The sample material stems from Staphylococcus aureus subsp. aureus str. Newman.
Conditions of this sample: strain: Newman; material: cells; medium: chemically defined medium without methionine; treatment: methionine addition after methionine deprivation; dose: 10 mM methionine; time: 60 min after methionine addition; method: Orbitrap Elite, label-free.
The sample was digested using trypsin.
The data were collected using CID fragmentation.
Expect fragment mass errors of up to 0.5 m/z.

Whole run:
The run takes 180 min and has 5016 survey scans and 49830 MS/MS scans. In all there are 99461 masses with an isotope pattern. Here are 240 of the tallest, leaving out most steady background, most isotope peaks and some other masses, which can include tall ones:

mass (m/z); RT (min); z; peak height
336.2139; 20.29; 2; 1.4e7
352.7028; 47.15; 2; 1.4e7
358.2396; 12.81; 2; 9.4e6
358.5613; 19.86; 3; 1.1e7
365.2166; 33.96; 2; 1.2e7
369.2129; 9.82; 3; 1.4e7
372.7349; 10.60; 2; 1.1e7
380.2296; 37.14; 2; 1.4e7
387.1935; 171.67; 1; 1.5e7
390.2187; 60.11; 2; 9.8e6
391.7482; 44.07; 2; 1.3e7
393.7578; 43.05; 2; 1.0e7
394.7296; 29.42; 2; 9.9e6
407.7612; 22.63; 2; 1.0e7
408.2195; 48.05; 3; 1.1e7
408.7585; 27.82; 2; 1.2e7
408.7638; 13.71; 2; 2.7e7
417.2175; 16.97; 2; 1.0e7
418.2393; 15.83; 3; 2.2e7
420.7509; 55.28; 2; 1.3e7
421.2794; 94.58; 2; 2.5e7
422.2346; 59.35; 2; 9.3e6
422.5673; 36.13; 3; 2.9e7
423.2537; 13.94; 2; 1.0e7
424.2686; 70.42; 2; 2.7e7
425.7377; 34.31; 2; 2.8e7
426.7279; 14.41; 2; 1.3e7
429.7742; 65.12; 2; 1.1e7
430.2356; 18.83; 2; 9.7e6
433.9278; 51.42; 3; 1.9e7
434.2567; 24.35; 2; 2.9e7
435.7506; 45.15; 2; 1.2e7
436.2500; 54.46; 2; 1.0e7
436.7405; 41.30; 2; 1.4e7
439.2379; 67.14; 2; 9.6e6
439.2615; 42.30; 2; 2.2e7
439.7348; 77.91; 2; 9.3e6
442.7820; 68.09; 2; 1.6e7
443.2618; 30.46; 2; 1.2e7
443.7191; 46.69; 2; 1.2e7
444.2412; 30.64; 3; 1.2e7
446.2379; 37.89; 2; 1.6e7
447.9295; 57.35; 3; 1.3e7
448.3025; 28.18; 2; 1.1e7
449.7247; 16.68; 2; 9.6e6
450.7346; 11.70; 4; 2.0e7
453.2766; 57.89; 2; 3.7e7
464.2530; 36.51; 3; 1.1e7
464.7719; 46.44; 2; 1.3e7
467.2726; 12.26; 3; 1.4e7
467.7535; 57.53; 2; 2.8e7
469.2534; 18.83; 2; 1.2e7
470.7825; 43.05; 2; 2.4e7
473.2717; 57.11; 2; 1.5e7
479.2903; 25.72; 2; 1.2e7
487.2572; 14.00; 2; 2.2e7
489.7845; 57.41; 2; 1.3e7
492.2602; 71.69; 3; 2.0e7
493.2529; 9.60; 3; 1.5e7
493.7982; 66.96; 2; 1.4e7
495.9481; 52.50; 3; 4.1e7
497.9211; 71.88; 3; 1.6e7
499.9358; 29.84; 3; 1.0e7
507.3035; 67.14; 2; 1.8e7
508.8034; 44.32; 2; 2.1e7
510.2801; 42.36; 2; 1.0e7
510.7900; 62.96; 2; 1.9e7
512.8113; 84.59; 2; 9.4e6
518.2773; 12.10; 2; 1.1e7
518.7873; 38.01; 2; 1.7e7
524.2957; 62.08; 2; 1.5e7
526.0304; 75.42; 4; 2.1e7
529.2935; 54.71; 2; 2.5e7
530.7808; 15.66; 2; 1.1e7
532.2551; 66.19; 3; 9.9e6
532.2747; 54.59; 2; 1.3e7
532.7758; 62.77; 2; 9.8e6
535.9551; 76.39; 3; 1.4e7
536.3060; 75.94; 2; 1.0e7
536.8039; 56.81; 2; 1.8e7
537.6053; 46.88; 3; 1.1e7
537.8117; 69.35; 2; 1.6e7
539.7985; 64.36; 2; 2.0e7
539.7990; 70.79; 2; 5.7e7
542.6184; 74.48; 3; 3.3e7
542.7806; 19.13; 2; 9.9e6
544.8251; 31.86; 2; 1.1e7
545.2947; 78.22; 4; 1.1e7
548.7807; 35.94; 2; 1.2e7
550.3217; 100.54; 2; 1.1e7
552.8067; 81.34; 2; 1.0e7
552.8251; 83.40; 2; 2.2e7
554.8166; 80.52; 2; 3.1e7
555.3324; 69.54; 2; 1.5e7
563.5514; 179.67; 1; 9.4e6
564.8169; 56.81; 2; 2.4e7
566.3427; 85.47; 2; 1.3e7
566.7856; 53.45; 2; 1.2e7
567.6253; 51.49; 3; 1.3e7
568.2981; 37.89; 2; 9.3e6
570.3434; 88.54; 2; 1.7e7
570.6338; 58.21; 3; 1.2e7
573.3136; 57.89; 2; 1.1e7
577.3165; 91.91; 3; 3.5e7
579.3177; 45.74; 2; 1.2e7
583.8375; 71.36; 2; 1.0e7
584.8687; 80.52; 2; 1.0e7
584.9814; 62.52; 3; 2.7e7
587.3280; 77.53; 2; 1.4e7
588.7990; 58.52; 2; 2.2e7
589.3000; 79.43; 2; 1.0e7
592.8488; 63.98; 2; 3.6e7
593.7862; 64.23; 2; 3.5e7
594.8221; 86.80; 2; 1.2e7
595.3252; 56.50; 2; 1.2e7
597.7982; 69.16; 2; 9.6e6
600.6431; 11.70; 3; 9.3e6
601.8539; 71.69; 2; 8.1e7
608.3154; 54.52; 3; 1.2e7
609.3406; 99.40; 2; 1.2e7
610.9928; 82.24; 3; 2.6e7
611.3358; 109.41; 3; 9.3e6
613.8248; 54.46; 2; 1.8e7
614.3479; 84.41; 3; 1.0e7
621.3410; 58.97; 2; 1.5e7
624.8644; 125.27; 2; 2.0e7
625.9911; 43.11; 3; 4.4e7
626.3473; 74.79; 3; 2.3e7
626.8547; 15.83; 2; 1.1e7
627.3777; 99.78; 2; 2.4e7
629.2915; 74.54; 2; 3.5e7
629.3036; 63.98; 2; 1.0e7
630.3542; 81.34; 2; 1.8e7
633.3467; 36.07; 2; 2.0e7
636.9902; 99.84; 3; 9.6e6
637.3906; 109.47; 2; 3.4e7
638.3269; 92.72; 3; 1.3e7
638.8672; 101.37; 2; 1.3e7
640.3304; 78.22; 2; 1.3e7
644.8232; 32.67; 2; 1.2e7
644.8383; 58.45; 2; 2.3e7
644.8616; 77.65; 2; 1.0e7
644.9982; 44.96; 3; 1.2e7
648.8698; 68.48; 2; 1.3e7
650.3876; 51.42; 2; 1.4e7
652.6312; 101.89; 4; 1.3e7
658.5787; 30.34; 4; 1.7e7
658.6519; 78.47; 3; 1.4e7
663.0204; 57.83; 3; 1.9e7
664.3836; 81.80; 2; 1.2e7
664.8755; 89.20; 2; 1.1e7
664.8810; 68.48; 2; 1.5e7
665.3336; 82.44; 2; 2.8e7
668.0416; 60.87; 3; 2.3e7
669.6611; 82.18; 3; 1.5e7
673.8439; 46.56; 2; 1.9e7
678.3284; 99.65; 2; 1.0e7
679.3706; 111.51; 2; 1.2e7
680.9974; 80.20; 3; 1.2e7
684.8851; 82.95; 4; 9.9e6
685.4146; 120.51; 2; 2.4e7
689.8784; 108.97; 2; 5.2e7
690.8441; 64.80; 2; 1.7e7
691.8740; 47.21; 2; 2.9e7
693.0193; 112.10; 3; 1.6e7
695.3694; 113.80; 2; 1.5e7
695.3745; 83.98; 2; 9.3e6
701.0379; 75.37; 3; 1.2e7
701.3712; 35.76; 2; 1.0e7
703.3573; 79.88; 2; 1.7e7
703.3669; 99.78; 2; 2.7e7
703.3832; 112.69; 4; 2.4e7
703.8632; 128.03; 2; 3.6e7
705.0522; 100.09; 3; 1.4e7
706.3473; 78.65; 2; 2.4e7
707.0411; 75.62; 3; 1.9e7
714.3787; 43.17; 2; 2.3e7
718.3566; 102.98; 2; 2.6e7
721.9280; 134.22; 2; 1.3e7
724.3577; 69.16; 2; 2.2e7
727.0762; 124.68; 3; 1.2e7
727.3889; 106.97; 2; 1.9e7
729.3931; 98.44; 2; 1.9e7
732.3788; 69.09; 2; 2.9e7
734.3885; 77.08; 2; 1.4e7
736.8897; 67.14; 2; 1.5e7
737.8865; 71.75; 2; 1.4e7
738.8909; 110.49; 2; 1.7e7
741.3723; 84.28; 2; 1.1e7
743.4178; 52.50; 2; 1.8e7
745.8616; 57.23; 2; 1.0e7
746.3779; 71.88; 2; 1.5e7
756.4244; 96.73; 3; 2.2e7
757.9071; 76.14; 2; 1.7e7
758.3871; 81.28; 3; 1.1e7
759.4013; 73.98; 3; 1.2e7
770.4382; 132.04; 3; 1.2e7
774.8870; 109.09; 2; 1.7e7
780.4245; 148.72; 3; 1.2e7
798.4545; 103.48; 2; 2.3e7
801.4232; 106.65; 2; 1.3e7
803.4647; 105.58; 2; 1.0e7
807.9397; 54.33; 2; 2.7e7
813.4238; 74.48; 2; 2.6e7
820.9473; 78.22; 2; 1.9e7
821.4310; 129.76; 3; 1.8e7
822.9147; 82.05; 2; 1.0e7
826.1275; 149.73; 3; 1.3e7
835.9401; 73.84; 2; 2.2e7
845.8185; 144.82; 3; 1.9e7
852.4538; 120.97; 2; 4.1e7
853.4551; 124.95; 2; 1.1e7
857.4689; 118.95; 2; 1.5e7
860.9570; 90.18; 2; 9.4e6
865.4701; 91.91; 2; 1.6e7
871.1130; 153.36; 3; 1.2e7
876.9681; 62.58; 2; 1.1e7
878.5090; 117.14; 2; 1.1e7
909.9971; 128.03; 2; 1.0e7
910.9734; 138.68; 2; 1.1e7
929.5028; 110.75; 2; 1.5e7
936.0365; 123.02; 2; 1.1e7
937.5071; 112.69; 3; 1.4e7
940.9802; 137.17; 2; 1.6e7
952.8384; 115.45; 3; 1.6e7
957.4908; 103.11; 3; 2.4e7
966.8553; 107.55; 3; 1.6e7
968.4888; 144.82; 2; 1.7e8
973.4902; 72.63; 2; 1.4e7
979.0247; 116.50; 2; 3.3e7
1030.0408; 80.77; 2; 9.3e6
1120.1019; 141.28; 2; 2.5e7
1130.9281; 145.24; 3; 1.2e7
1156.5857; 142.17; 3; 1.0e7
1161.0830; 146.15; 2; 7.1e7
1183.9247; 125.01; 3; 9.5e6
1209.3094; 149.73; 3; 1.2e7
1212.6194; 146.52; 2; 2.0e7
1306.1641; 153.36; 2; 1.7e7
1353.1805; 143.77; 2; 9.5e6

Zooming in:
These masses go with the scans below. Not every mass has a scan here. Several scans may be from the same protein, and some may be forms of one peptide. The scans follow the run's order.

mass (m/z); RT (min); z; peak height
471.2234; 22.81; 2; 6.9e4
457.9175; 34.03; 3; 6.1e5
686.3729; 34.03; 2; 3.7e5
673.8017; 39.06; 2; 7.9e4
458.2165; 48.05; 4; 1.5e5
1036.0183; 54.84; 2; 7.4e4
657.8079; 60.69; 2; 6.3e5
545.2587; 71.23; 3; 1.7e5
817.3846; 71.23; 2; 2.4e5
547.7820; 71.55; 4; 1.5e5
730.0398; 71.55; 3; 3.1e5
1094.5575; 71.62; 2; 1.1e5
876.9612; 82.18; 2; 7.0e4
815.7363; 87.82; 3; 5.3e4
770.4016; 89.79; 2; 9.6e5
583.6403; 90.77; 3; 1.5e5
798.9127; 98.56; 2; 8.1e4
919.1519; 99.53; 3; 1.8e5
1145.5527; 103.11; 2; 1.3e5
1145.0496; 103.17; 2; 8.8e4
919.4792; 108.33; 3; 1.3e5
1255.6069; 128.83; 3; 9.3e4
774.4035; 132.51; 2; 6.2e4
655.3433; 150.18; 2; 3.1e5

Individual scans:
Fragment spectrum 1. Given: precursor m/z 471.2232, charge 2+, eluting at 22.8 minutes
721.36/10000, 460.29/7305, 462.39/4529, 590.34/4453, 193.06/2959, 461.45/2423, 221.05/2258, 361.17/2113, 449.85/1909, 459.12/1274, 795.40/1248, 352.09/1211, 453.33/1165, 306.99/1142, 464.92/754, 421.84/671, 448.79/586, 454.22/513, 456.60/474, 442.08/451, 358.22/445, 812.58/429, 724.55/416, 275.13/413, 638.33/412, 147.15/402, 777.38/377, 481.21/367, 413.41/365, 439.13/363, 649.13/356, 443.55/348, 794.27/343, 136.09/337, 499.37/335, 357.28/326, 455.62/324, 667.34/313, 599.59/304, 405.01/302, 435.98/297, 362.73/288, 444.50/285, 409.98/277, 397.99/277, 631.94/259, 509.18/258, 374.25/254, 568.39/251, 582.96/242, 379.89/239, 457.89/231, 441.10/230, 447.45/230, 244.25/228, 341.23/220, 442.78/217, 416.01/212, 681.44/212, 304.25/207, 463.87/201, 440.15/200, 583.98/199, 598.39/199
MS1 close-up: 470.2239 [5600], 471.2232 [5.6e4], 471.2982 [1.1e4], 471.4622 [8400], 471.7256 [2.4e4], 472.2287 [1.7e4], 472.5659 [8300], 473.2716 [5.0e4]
Call: GYMESVQK
How sure: 99%
Competing matches: none
From: Aminopeptidase PepS (pepS, A0A0H3K9D2)
Marked peaks: 147.15 y1+ +K; 275.13 y2+ +Q; 374.25 y3+ +V; 590.34 y5+ +ES; 721.36 y6+ +M; 361.17 y6++; 221.05 b2+ +GY; 352.09 b3+ +M; 481.21 b4+ +E; 667.34 b6+ +SV; 795.40 b7+ +Q; 357.28 y3-NH3+; 777.38 b7-H2O+; 193.06 a2+; 462.39 precursor-H2O++; 136.09 imm Y

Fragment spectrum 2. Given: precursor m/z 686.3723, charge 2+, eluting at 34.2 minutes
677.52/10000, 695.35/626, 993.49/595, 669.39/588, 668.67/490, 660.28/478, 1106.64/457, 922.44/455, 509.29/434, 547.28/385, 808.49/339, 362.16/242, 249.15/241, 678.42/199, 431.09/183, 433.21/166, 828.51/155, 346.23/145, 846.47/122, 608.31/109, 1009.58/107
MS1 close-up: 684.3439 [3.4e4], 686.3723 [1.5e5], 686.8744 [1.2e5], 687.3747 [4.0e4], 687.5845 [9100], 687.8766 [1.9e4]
Call: QHIANLSVYAQK
How sure: 99%
Competing matches: none
From: Aminopeptidase PepS (pepS, A0A0H3K9D2)
Marked peaks: 346.23 y3+ +AQK; 509.29 y4+ +Y; 608.31 y5+ +V; 695.35 y6+ +S; 808.49 y7+ +L; 922.44 y8+ +N; 993.49 y9+ +A; 1106.64 y10+ +I; 249.15 b2-NH3+; 362.16 b3-NH3+; 433.21 b4-NH3+; 547.28 b5-NH3+; 660.28 b6-NH3+; 846.47 b8-NH3+; 1009.58 b9-NH3+; 677.52 precursor-H2O++

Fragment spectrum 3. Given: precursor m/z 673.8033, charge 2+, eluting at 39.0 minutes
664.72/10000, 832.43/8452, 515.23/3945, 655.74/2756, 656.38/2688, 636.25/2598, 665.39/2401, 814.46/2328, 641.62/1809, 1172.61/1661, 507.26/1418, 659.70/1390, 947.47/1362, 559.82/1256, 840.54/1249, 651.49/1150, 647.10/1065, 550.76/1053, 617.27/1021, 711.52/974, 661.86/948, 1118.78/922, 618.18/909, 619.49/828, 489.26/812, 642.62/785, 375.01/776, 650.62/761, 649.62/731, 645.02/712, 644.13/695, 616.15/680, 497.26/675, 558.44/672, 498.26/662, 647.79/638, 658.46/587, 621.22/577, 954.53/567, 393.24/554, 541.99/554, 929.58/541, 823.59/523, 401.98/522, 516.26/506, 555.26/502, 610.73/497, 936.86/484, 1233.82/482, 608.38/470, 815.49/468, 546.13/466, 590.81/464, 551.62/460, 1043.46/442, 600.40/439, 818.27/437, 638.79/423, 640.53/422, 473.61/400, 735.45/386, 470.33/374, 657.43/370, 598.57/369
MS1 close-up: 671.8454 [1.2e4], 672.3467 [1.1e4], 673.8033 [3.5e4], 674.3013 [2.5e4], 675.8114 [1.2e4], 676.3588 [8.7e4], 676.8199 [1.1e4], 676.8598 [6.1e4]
Call: IDGNDPVENW[+31.9898]R
How sure: 90%
Competing matches: none
From: Aminopeptidase PepS (pepS, A0A0H3K9D2)
Marked peaks: 393.24 y2+ +W[+31.9898]R; 507.26 y3+ +N; 636.25 y4+ +E; 735.45 y5+ +V; 832.43 y6+ +P; 947.47 y7+ +D; 559.82 y9++ +GN; 617.27 y10++ +D; 515.23 b5+; 711.52 b7+ +PV; 840.54 b8+ +E; 954.53 b9+ +N; 1172.61 b10+ +W[+31.9898]; 489.26 y3-H2O+; 814.46 y6-H2O+; 929.58 y7-H2O+; 1043.46 y8-H2O+; 550.76 y9-H2O++; 497.26 b5-H2O+; 664.72 precursor-H2O++; 516.26 b5+ 13C

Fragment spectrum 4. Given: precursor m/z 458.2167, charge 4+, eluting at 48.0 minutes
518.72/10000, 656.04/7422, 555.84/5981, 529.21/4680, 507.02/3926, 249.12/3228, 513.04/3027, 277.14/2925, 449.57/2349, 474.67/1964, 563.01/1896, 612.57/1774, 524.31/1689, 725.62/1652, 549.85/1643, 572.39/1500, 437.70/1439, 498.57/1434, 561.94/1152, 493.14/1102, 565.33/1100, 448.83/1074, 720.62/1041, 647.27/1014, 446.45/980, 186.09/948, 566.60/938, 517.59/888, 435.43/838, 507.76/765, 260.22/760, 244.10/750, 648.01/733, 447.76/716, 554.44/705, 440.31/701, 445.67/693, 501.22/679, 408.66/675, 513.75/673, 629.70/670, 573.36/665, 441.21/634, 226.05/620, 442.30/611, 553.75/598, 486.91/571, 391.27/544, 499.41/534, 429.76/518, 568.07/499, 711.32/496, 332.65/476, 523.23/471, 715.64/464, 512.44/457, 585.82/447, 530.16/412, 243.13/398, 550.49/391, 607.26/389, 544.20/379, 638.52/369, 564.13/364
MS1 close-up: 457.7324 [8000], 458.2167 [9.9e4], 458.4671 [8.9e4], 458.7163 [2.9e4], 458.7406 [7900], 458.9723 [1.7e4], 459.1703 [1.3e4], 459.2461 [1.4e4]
Call: FENESVEHFANHEIK
How sure: 50%
Competing matches: FENESVEHFANHELK 50%
I/L variants: identical fragment masses.
From: Aminopeptidase PepS (pepS, A0A0H3K9D2)
Marked peaks (top candidate): 260.22 y2+ +IK; 429.76 y7++; 498.57 y8++ +H; 563.01 y9++ +E; 612.57 y10++ +V; 656.04 y11++ +S; 437.70 y11+++; 720.62 y12++ +E; 518.72 y13+++ +N; 277.14 b2+ +FE; 391.27 b3+ +N; 607.26 b5+ +ES; 249.12 a2+; 561.94 y14+++ or b14+++

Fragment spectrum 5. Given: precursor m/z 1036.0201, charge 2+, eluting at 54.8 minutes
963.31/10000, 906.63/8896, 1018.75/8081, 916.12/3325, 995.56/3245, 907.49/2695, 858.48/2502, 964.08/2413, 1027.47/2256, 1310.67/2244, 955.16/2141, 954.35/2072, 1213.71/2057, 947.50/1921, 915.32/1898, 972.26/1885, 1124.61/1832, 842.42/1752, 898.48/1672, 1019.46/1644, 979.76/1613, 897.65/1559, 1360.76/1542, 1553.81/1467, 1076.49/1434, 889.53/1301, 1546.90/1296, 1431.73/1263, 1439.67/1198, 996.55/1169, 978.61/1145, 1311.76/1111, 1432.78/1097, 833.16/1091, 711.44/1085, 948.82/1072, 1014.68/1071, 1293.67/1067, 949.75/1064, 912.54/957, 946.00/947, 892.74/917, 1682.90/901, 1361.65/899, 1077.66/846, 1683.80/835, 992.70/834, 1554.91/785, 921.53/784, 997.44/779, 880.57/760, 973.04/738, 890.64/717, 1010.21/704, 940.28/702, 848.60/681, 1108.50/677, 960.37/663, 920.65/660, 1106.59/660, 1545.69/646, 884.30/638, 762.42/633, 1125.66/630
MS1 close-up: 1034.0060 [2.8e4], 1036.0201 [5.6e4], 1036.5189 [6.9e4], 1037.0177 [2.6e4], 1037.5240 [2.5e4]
Call: LKFENESVEHFANHEIK
How sure: 50%
Competing matches: LKFENESVEHFANHELK 50%
I/L variants: identical fragment masses.
From: Aminopeptidase PepS (pepS, A0A0H3K9D2)
Marked peaks (top candidate): 711.44 y6+; 858.48 y7+ +F; 995.56 y8+ +H; 1124.61 y9+ +E; 1310.67 y11+ +SV; 1439.67 y12+ +E; 1553.81 y13+ +N; 979.76 y16++ +KFE; 848.60 b7+; 947.50 b8+ +V; 1076.49 b9+ +E; 1213.71 b10+ +H; 1360.76 b11+ +F; 1431.73 b12+ +A; 1545.69 b13+ +N; 963.31 b16++ +HEI; 1106.59 y9-H2O+; 1293.67 y11-NH3+; 906.63 b15++ or y15-H2O++; 1682.90 y14+ or b14+; 996.55 y8+ 13C; 1077.66 b9+ 13C; 1125.66 y9+ 13C; 1311.76 y11+ 13C; 1361.65 b11+ 13C; 1432.78 b12+ 13C; 1554.91 y13+ 13C

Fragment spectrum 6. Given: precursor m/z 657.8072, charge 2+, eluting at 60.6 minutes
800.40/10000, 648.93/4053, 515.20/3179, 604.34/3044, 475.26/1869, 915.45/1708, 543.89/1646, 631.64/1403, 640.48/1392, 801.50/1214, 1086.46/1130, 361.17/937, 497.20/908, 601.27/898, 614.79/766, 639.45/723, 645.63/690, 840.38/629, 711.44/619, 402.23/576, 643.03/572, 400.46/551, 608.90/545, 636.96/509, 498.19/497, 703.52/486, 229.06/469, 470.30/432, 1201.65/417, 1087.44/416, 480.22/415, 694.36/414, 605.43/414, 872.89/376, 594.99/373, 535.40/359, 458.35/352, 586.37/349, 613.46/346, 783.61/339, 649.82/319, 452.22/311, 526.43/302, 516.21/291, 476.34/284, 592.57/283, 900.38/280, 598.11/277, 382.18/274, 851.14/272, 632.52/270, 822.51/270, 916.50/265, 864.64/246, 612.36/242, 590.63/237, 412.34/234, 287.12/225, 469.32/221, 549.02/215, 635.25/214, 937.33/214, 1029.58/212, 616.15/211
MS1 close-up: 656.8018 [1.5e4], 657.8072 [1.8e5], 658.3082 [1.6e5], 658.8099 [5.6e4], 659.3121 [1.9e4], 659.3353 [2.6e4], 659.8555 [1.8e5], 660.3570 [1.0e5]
Against scan 3, the neutral mass is about 31.99 Da lighter. The peaks in common include that scan's b5+, b7+ and b8+. Moved by the same mass: that scan's y2+ to 361.17, y3+ to 475.26, y4+ to 604.34, y6+ to 800.40, y7+ to 915.45.
Call: IDGNDPVENWR
How sure: 99%
Competing matches: none
From: Aminopeptidase PepS (pepS, A0A0H3K9D2)
Marked peaks: 361.17 y2+ +WR; 475.26 y3+ +N; 604.34 y4+ +E; 800.40 y6+ +PV; 915.45 y7+ +D; 1029.58 y8+ +N; 1086.46 y9+ +G; 543.89 y9++; 1201.65 y10+ +D; 601.27 y10++; 229.06 b2+ +ID; 515.20 b5+ +GND; 612.36 b6+ +P; 711.44 b7+ +V; 840.38 b8+ +E; 586.37 y4-H2O+; 382.18 b4-H2O+; 497.20 b5-H2O+; 694.36 b7-NH3+; 937.33 b9-NH3+; 648.93 precursor-H2O++; 476.34 y3+ 13C; 516.21 b5+ 13C; 605.43 y4+ 13C; 801.50 y6+ 13C; 916.50 y7+ 13C; 1087.44 y9+ 13C

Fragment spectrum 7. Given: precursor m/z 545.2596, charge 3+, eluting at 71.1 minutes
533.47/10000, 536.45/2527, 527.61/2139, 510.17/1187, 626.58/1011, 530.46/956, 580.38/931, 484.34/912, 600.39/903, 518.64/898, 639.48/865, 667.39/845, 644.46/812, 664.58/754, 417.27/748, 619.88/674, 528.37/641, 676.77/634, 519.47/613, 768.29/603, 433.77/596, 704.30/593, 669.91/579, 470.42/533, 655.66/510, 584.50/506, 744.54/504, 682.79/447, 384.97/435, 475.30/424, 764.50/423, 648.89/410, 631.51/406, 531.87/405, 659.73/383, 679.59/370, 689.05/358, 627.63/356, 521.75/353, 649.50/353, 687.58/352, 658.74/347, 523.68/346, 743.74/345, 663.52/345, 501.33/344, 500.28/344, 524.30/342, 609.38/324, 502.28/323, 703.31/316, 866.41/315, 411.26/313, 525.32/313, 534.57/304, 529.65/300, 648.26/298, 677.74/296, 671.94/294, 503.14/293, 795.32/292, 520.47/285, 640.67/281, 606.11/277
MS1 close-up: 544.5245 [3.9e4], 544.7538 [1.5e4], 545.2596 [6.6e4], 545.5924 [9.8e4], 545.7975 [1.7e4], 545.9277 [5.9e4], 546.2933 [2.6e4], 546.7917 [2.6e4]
Call: NHIWEDATSYVNGK
How sure: 99%
Competing matches: none
From: Aminopeptidase PepS (pepS, A0A0H3K9D2)
Marked peaks: 417.27 y4+; 580.38 y5+ +Y; 667.39 y6+ +S; 795.32 b6+; 866.41 b7+ +A; 484.34 b8++ +T; 527.61 b9++ +S; 600.39 b10-H2O++; 533.47 y10-H2O++ or b4-H2O+

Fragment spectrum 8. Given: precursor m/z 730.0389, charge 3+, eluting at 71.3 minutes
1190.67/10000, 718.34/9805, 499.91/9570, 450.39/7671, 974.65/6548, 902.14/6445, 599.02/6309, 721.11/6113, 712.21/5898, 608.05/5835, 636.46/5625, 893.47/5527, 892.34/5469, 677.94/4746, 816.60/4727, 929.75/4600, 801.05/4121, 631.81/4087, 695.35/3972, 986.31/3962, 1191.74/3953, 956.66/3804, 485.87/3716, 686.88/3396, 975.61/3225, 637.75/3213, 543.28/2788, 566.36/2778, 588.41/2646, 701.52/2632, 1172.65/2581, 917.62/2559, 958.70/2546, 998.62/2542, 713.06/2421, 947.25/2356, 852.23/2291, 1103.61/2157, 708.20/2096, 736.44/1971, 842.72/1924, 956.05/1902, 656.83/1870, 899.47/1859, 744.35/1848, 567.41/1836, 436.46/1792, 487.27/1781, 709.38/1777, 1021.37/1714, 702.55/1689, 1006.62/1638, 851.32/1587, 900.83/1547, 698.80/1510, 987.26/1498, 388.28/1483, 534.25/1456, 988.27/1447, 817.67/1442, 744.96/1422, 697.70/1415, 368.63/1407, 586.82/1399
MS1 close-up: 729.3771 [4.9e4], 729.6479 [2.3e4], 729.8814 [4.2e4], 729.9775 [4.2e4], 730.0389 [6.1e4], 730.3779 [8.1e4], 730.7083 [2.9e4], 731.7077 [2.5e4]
Call: NYHALHYVSEGTDLTVGLAK
How sure: 99%
Competing matches: none
From: Aminopeptidase PepS (pepS, A0A0H3K9D2)
Marked peaks: 388.28 y4+; 487.27 y5+ +V; 588.41 y6+ +T; 701.52 y7+ +L; 816.60 y8+ +D; 917.62 y9+ +T; 974.65 y10+ +G; 1103.61 y11+ +E; 1190.67 y12+ +S; 852.23 y16++; 956.05 y18++ +HA; 637.75 y18+++; 736.44 b6+; 368.63 b6++; 899.47 b7+ +Y; 450.39 b7++; 998.62 b8+ +V; 499.91 b8++; 608.05 b10++ +SE; 636.46 b11++ +G; 686.88 b12++ +T; 744.35 b13++ +D; 801.05 b14++ +L; 900.83 b16++ +TV; 929.75 b17++ +G; 986.31 b18++ +L; 543.28 b9++ or y11-H2O++; 817.67 y8+ 13C; 975.61 y10+ 13C; 1191.74 y12+ 13C

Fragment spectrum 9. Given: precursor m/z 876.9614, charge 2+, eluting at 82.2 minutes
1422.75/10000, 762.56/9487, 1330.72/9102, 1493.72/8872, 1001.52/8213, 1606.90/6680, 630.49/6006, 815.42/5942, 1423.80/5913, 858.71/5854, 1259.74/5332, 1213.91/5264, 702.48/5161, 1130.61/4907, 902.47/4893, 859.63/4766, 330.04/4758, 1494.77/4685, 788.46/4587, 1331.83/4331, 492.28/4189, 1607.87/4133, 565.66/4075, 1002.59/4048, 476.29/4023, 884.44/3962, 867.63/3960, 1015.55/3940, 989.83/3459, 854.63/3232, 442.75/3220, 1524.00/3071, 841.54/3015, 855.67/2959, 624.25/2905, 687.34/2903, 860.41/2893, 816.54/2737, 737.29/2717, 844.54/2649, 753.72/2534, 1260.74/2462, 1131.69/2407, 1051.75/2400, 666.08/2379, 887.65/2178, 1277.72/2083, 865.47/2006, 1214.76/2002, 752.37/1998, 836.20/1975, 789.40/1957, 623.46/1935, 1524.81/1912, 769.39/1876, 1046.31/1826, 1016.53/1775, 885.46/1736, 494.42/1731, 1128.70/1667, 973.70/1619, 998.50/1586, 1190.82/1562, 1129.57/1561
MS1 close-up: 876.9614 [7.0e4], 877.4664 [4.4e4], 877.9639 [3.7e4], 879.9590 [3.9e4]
Call: [+57.0215]-RVYPELSVEEAYIK
How sure: 55%
Competing matches: none
From: Aminopeptidase PepS (pepS, A0A0H3K9D2), if the peptide is right
Marked peaks: 494.42 y4+; 623.46 y5+ +E; 752.37 y6+ +E; 1051.75 y9+ +LSV; 1277.72 y11+ +PE; 476.29 b3+ +[+57.0215]-RVY; 702.48 b5+ +PE; 815.42 b6+ +L; 902.47 b7+ +S; 1001.52 b8+ +V; 1130.61 b9+ +E; 1259.74 b10+ +E; 1330.72 b11+ +A; 666.08 b11++; 1493.72 b12+ +Y; 1606.90 b13+ +I; 884.44 b7-H2O+; 630.49 b10++ or y11-H2O++; 816.54 b6+ 13C; 1002.59 b8+ 13C; 1131.69 b9+ 13C; 1260.74 b10+ 13C; 1331.83 b11+ 13C; 1494.77 b12+ 13C; 1607.87 b13+ 13C

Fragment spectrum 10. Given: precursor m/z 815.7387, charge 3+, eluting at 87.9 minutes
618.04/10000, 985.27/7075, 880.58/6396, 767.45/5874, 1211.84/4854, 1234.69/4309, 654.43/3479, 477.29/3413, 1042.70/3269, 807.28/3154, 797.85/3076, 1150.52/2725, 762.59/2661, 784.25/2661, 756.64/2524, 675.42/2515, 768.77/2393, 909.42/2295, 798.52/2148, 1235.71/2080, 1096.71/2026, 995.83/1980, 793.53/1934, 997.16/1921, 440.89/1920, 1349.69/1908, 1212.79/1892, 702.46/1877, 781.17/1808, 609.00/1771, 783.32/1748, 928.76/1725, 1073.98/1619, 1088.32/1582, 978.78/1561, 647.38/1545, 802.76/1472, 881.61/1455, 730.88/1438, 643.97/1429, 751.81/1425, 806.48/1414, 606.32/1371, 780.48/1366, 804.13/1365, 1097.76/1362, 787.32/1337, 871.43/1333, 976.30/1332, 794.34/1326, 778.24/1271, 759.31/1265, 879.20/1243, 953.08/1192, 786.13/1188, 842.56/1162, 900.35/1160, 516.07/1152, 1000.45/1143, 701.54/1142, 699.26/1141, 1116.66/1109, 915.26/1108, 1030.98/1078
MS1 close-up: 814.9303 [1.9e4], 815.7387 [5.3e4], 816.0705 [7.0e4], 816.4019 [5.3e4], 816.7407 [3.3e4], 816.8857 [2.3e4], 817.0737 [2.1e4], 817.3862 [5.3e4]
Call: RGAANLALISEDPDLM[+15.9949]DGIDSQK
How sure: 99%
Competing matches: none
From: Aminopeptidase PepS (pepS, A0A0H3K9D2)
Marked peaks: 477.29 y4+; 647.38 y6+ +GI; 909.42 y8+ +M[+15.9949]D; 1234.69 y11+ +PDL; 618.04 y11++; 1349.69 y12+ +D; 675.42 y12++; 783.32 y14++ +SE; 1116.66 y21++; 654.43 b7+; 767.45 b8+ +L; 880.58 b9+ +I; 440.89 b9++; 1096.71 b11+ +SE; 1211.84 b12+ +D; 606.32 b12++; 842.56 b16++; 928.76 b18++ +DG; 985.27 b19++ +I; 1042.70 b20++ +D; 881.61 b9+ 13C; 1097.76 b11+ 13C; 1212.79 b12+ 13C; 1235.71 y11+ 13C

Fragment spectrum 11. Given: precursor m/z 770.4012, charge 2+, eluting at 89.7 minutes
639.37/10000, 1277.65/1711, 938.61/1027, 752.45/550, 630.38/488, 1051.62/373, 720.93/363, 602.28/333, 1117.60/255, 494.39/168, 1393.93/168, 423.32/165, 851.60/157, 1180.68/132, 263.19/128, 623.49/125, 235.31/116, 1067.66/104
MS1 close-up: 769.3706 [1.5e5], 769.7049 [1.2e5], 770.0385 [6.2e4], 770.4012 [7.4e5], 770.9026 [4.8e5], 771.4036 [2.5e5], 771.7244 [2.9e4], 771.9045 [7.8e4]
Call: VYPELSVEEAYIK
How sure: 99%
Competing matches: none
From: Aminopeptidase PepS (pepS, A0A0H3K9D2)
Marked peaks: 423.32 y3+ +YIK; 494.39 y4+ +A; 623.49 y5+ +E; 752.45 y6+ +E; 938.61 y8+ +SV; 1051.62 y9+ +L; 1180.68 y10+ +E; 1277.65 y11+ +P; 639.37 y11++; 720.93 y12++ +Y; 263.19 b2+ +VY; 602.28 b5+ +PEL; 1117.60 b10+; 630.38 y11-H2O++

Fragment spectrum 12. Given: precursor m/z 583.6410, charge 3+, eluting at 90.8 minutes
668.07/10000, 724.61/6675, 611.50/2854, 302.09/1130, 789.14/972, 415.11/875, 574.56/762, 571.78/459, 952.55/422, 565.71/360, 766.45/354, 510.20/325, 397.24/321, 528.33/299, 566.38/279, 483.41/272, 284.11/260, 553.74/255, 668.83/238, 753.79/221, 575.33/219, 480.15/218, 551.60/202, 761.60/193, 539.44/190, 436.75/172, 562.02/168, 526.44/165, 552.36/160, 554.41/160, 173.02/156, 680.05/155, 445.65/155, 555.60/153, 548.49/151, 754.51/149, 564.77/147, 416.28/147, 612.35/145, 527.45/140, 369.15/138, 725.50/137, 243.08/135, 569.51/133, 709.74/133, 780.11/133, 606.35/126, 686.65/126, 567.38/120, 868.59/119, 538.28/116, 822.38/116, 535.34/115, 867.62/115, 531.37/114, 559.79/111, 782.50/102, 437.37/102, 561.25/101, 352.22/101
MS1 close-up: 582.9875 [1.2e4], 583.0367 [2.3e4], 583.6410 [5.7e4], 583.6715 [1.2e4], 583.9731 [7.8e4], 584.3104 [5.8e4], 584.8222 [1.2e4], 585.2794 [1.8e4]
Call: DGEIIDFSAGKGEAVLK
How sure: 99%
Competing matches: none
From: Aminopeptidase PepS (pepS, A0A0H3K9D2)
Marked peaks: 480.15 y10++; 553.74 y11++ +F; 611.50 y12++ +D; 668.07 y13++ +I; 724.61 y14++ +I; 483.41 y14+++; 789.14 y15++ +E; 302.09 b3+ +DGE; 415.11 b4+ +I; 528.33 b5+ +I; 284.11 b3-H2O+; 397.24 b4-H2O+; 510.20 b5-H2O+; 416.28 b4+ 13C

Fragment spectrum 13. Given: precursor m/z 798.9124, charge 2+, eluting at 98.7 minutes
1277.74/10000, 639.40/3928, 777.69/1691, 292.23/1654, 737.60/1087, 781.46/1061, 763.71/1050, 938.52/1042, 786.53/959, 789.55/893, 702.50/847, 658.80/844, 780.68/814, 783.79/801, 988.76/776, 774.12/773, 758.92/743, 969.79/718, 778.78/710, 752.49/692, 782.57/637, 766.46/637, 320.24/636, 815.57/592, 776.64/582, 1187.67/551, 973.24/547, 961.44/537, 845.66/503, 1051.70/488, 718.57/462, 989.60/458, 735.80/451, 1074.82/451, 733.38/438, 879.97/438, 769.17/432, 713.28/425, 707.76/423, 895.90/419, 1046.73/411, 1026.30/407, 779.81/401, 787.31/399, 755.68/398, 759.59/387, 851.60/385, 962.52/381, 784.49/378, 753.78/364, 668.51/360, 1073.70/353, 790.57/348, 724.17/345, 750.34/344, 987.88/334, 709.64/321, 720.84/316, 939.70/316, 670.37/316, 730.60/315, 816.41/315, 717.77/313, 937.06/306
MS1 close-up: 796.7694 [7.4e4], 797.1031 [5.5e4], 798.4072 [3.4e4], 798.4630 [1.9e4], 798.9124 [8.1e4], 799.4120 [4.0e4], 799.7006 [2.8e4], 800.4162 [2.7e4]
Compared with scan 11, this peptide measures about 57.02 Da heavier. The peaks in common include that scan's y6+, y8+, y9+, y11+ and y11++. Shifted by that mass: scan 11's b2+ to 320.24.
Call: [+57.0215]-VYPELSVEEAYIK
How sure: 90%
Competing matches: none
From: Aminopeptidase PepS (pepS, A0A0H3K9D2)
Marked peaks: 752.49 y6+; 851.60 y7+ +V; 938.52 y8+ +S; 1051.70 y9+ +L; 1277.74 y11+ +PE; 639.40 y11++; 320.24 b2+ +[+57.0215]-VY; 845.66 b7+; 292.23 a2+; 939.70 y8+ 13C

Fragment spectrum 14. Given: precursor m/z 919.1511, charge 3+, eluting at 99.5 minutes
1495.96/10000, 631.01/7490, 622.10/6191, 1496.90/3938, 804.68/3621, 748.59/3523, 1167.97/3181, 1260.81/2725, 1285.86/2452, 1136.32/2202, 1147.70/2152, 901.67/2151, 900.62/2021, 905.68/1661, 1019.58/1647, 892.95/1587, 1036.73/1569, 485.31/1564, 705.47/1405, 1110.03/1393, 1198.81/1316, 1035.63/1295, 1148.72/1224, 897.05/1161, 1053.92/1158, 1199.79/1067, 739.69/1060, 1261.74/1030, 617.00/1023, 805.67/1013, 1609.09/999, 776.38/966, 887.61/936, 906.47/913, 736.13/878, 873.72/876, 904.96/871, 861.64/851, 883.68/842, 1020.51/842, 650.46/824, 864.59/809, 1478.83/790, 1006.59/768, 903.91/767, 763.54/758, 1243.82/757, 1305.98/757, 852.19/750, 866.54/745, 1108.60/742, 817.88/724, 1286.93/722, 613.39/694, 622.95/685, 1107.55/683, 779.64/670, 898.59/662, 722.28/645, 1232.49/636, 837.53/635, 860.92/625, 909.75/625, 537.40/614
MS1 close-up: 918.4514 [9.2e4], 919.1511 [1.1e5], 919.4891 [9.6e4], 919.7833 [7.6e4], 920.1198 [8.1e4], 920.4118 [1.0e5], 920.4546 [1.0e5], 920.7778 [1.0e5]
Call: NRVDGYVTNKLPLSYNGTIIDQFK
How sure: 99%
Competing matches: none
From: Aminopeptidase PepS (pepS, A0A0H3K9D2)
Marked peaks: 537.40 y4+; 650.46 y5+ +I; 763.54 y6+ +I; 864.59 y7+ +T; 1035.63 y9+ +NG; 1198.81 y10+ +Y; 1285.86 y11+ +S; 1495.96 y13+ +PL; 748.59 y13++; 1609.09 y14+ +L; 1107.55 y19++; 1136.32 y20++ +G; 485.31 b4+; 705.47 b6+ +GY; 804.68 b7+ +V; 905.68 b8+ +T; 1019.58 b9+ +N; 1147.70 b10+ +K; 1260.81 b11+ +L; 631.01 b11++; 736.13 b13++ +PL; 779.64 b14++ +S; 1053.92 b19++; 1110.03 b20++ +I; 1167.97 b21++ +D; 1478.83 y13-NH3+; 739.69 y13-H2O++; 887.61 b8-H2O+; 852.19 b15-H2O++; 805.67 b7+ 13C; 1020.51 b9+ 13C; 1148.72 b10+ 13C; 1199.79 y10+ 13C; 1261.74 b11+ 13C; 1286.93 y11+ 13C; 1496.90 y13+ 13C

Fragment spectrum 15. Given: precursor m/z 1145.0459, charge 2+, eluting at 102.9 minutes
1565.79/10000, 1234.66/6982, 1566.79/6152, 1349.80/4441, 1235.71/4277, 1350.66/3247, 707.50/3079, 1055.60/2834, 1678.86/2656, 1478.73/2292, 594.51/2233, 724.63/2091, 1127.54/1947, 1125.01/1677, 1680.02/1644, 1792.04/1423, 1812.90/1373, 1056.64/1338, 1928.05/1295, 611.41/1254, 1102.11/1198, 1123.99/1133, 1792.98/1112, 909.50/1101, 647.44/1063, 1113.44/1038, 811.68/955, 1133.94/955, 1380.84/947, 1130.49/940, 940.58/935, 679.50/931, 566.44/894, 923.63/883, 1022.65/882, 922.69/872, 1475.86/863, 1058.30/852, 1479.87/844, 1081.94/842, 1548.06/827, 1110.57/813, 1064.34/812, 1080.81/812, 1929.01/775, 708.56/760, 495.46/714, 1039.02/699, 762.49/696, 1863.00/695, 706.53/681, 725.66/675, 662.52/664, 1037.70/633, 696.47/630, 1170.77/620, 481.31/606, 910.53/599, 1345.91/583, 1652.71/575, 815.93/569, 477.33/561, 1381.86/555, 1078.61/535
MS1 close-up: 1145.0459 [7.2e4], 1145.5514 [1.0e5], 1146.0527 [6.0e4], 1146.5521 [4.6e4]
Against scan 10, this peptide measures about 156.12 Da lighter. Shared peaks include scan 10's y4+, y6+, y8+, y11+ and y12+. Shifted by that mass: that scan's b8+ to 611.41 (b7+ here), b9+ to 724.63 (b8+ here), b11+ to 940.58 (b10+ here), b12+ to 1055.60 (b11+ here).
Call: GAANLALISEDPDLM[+15.9949]DGIDSQK
How sure: 99%
Competing matches: none
From: Aminopeptidase PepS (pepS, A0A0H3K9D2)
Marked peaks: 477.33 y4+; 647.44 y6+ +GI; 762.49 y7+ +D; 909.50 y8+ +M[+15.9949]; 1022.65 y9+ +L; 1234.66 y11+ +PD; 1349.80 y12+ +D; 1478.73 y13+ +E; 1565.79 y14+ +S; 1678.86 y15+ +I; 1792.04 y16+ +L; 1863.00 y17+ +A; 611.41 b7+; 724.63 b8+ +I; 811.68 b9+ +S; 940.58 b10+ +E; 1055.60 b11+ +D; 1380.84 b14+ +PDL; 1812.90 b18+; 1928.05 b19+ +D; 481.31 b6-NH3+; 594.51 b7-NH3+; 706.53 b8-H2O+; 707.50 b8-NH3+; 922.69 b10-H2O+; 923.63 b10-NH3+; 1037.70 b11-H2O+; 696.47 a8+; 708.56 b8-NH3+ 13C; 725.66 b8+ 13C; 910.53 y8+ 13C; 1056.64 b11+ 13C; 1235.71 y11+ 13C; 1350.66 y12+ 13C; 1381.86 b14+ 13C; 1479.87 y13+ 13C; 1566.79 y14+ 13C; 1680.02 y15+ 13C; 1792.98 y16+ 13C; 1929.01 b19+ 13C

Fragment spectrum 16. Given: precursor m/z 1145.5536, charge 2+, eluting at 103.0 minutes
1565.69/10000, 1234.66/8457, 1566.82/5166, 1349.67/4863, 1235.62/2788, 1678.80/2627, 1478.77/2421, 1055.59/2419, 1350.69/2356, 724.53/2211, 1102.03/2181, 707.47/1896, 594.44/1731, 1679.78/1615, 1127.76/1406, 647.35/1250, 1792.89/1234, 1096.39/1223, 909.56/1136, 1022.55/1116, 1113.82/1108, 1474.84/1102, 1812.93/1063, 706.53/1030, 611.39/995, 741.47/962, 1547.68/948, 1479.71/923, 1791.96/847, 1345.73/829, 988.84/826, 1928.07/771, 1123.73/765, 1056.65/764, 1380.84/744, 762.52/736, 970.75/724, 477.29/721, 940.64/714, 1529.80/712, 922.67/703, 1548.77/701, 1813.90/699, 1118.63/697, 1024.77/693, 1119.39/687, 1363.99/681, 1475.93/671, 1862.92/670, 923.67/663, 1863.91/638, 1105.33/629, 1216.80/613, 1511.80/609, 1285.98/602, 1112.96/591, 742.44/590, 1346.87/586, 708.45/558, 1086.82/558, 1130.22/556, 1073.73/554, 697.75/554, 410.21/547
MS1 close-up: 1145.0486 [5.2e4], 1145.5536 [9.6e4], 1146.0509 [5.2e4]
Call: GAANLALISEDPDLM[+15.9949]DGIDSQK at M+1
How sure: 99%
Competing matches: none
From: Aminopeptidase PepS (pepS, A0A0H3K9D2)
Marked peaks: 477.29 y4+; 647.35 y6+ +GI; 762.52 y7+ +D; 909.56 y8+ +M[+15.9949]; 1022.55 y9+ +L; 1234.66 y11+ +PD; 1349.67 y12+ +D; 1478.77 y13+ +E; 1565.69 y14+ +S; 1678.80 y15+ +I; 1791.96 y16+ +L; 1862.92 y17+ +A; 988.84 y18++ +L; 611.39 b7+; 724.53 b8+ +I; 940.64 b10+ +SE; 1055.59 b11+ +D; 1380.84 b14+ +PDL; 1812.93 b18+; 1928.07 b19+ +D; 1547.68 y14-H2O+; 410.21 b5-NH3+; 594.44 b7-NH3+; 706.53 b8-H2O+; 707.47 b8-NH3+; 922.67 b10-H2O+; 708.45 b8-NH3+ 13C; 1056.65 b11+ 13C; 1235.62 y11+ 13C; 1350.69 y12+ 13C; 1479.71 y13+ 13C; 1566.82 y14+ 13C; 1679.78 y15+ 13C; 1813.90 b18+ 13C; 1863.91 y17+ 13C

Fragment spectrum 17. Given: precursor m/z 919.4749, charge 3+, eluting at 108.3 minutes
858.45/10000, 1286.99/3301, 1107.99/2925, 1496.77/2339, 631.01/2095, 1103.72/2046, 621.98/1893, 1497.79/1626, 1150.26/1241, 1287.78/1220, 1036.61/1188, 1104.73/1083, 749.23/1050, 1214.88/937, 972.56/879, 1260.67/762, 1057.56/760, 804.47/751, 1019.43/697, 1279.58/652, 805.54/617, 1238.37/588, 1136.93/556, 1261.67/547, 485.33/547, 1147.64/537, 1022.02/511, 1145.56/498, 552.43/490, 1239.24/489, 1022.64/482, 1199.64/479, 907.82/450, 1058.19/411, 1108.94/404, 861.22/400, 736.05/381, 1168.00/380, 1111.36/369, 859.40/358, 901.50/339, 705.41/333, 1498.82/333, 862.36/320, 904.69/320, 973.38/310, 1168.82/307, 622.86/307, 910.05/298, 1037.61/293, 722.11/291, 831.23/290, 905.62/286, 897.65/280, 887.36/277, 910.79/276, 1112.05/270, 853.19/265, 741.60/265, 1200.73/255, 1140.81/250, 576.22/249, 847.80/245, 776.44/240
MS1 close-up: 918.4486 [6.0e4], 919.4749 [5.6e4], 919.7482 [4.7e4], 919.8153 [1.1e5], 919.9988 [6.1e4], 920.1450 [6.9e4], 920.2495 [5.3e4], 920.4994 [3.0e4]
Against scan 14, this peptide measures about 0.97 Da heavier. Shared peaks include scan 14's b4+, b6+, b7+, b10+, b11+, b11++, b13++ and y19++.
Call: NRVDGYVTNKLPLSYN[+0.9840]GTIIDQFK
How sure: 70%
Competing matches: NRVDGYVTNKLPLSYNGTIIDQ[+0.9840]FK 5%
The site of the modification is ambiguous.
From: Aminopeptidase PepS (pepS, A0A0H3K9D2), if the peptide is right
Marked peaks (top candidate): 1036.61 y9+; 1199.64 y10+ +Y; 1286.99 y11+ +S; 1496.77 y13+ +PL; 749.23 y13++; 1107.99 y19++; 1136.93 y20++ +G; 485.33 b4+; 705.41 b6+ +GY; 804.47 b7+ +V; 1147.64 b10+ +TNK; 1260.67 b11+ +L; 631.01 b11++; 736.05 b13++ +PL; 621.98 b11-H2O++; 1037.61 y9+ 13C; 1200.73 y10+ 13C; 1261.67 b11+ 13C; 1497.79 y13+ 13C

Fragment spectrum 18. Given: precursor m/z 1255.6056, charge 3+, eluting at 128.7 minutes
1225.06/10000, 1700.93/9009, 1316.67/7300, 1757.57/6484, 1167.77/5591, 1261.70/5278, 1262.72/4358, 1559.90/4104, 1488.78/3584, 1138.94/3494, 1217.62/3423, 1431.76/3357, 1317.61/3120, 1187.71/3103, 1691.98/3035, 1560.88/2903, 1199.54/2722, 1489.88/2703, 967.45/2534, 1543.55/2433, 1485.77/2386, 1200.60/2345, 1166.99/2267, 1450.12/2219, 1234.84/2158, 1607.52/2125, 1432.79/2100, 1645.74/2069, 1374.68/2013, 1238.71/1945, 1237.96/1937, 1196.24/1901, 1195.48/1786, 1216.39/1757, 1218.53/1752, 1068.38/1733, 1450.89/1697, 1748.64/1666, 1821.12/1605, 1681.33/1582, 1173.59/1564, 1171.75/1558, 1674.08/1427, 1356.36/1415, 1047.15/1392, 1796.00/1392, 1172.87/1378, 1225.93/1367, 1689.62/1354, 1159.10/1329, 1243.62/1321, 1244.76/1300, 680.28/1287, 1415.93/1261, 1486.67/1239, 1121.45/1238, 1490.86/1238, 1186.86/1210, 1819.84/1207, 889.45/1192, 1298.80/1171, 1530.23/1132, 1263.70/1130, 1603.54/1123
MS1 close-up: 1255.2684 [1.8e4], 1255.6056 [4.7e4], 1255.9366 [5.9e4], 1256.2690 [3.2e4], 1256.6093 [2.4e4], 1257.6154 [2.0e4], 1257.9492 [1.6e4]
Call: NHIWEDATSYVN[+0.9840]GKEQAFIANIPTEEVFTAPDR at M+1
How sure: 80%
Competing matches: NHIWEDATSYVNGKEQAFIAN[+0.9840]IPTEEVFTAPDR at M+1 5%
From: Aminopeptidase PepS (pepS, A0A0H3K9D2)
Marked peaks (top candidate): 1261.70 y11+; 1374.68 y12+ +I; 1488.78 y13+ +N; 1559.90 y14+ +A; 1225.06 y22++; 1450.12 y26++; 1607.52 y29++ +EDA; 1171.75 y31+++ +IW; 680.28 b5+; 967.45 b8+ +DAT; 1217.62 b10+ +SY; 1316.67 b11+ +V; 1431.76 b12+ +N[+0.9840]; 1415.93 b25++; 1603.54 b28++ +EVF; 1689.62 b30++ +TA; 1199.54 b10-H2O+; 1186.86 b21-H2O++; 1138.94 y20++ or b20++; 1218.53 b10+ 13C; 1262.72 y11+ 13C; 1317.61 b11+ 13C; 1432.79 b12+ 13C; 1489.88 y13+ 13C; 1560.88 y14+ 13C

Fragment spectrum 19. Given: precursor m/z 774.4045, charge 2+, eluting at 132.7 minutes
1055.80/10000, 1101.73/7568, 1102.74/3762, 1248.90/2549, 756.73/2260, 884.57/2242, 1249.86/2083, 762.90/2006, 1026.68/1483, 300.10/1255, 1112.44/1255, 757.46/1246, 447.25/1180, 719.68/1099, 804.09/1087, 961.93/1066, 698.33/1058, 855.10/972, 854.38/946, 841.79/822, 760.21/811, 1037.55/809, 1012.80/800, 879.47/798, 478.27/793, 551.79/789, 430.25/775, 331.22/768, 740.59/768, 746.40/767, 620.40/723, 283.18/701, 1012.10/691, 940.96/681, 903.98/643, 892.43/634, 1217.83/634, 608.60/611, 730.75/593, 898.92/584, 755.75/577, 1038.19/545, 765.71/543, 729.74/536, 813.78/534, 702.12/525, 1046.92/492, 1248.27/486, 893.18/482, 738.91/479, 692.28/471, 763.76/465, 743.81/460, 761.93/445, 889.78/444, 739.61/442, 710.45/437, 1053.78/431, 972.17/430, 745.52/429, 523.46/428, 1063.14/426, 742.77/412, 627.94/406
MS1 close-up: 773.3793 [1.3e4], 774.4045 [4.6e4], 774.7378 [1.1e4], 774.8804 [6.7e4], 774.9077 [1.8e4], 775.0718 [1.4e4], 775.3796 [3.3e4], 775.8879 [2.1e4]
Call: [+57.0215]-NQFPWVVAAFPSK
How sure: 45%
Competing matches: none
From: Aminopeptidase PepS (pepS, A0A0H3K9D2), if the peptide is right
Marked peaks: 331.22 y3+ +PSK; 478.27 y4+ +F; 620.40 y6+ +AA; 719.68 y7+ +V; 1101.73 y10+ +PWV; 1248.90 y11+ +F; 300.10 b2+ +[+57.0215]-NQ; 447.25 b3+ +F; 1217.83 b10+; 283.18 b2-NH3+; 430.25 b3-NH3+; 1102.74 y10+ 13C; 1249.86 y11+ 13C

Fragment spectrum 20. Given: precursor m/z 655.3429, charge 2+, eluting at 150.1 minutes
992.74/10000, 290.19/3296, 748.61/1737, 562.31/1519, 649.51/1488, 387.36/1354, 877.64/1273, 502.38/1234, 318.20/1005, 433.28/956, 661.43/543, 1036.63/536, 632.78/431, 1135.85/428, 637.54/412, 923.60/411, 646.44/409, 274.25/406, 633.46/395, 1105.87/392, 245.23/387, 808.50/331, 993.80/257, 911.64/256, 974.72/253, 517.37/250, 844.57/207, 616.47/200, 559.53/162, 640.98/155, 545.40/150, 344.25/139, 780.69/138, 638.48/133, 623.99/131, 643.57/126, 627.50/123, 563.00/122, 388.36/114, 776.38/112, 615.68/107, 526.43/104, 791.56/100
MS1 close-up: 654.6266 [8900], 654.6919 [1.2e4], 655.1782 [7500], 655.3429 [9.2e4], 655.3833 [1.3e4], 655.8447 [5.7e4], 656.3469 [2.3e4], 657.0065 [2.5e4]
Call: [+57.0215]-FIDEVFDIVR
How sure: 85%
Competing matches: none
From: Aminopeptidase PepS (pepS, A0A0H3K9D2)
Marked peaks: 274.25 y2+ +VR; 387.36 y3+ +I; 502.38 y4+ +D; 649.51 y5+ +F; 748.61 y6+ +V; 877.64 y7+ +E; 992.74 y8+ +D; 318.20 b2+ +[+57.0215]-FI; 433.28 b3+ +D; 562.31 b4+ +E; 661.43 b5+ +V; 808.50 b6+ +F; 923.60 b7+ +D; 1036.63 b8+ +I; 1135.85 b9+ +V; 974.72 y8-H2O+; 290.19 a2+; 633.46 a5+; 646.44 precursor-H2O++; 388.36 y3+ 13C; 993.80 y8+ 13C

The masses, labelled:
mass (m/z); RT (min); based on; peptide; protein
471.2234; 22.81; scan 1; GYMESVQK; pepS
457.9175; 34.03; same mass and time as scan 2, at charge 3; QHIANLSVYAQK; pepS
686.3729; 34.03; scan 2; QHIANLSVYAQK; pepS
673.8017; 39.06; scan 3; IDGNDPVENW[+31.9898]R; pepS
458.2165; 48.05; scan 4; FENESVEHFANHEIK (I or L uncertain); pepS
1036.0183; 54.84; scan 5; LKFENESVEHFANHEIK (I or L uncertain); pepS
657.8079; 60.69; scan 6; IDGNDPVENWR; pepS
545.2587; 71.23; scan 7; NHIWEDATSYVNGK; pepS
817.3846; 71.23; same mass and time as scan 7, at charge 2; NHIWEDATSYVNGK; pepS
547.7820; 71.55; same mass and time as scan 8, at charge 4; NYHALHYVSEGTDLTVGLAK; pepS
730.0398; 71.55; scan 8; NYHALHYVSEGTDLTVGLAK; pepS
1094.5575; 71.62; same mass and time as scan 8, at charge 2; NYHALHYVSEGTDLTVGLAK; pepS
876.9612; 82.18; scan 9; [+57.0215]-RVYPELSVEEAYIK (uncertain); pepS, if the peptide is right
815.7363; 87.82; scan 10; RGAANLALISEDPDLM[+15.9949]DGIDSQK; pepS
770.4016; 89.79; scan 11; VYPELSVEEAYIK; pepS
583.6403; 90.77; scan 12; DGEIIDFSAGKGEAVLK; pepS
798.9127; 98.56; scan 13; [+57.0215]-VYPELSVEEAYIK; pepS
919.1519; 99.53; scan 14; NRVDGYVTNKLPLSYNGTIIDQFK; pepS
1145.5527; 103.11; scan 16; GAANLALISEDPDLM[+15.9949]DGIDSQK at M+1; pepS
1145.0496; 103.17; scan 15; GAANLALISEDPDLM[+15.9949]DGIDSQK; pepS
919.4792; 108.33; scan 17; NRVDGYVTNKLPLSYN[+0.9840]GTIIDQFK (uncertain); pepS, if the peptide is right
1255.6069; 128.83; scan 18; NHIWEDATSYVN[+0.9840]GKEQAFIANIPTEEVFTAPDR at M+1 (uncertain); pepS
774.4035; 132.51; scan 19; [+57.0215]-NQFPWVVAAFPSK (only a guess); pepS, if the peptide is right
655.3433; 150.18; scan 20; [+57.0215]-FIDEVFDIVR; pepS

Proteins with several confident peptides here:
- Scans 1, 2, 3, 4, 5, 6, 7, 8, 10, 11, 12, 13, 14, 15, 16, 18 and 20: 14 peptides of Aminopeptidase PepS (pepS, A0A0H3K9D2). These scans cover residues 70-86, 99-121, 135-142, 161-206, 211-287 and 292-308 of its 418 residues. Scans 9, 17 and 19 may belong here too.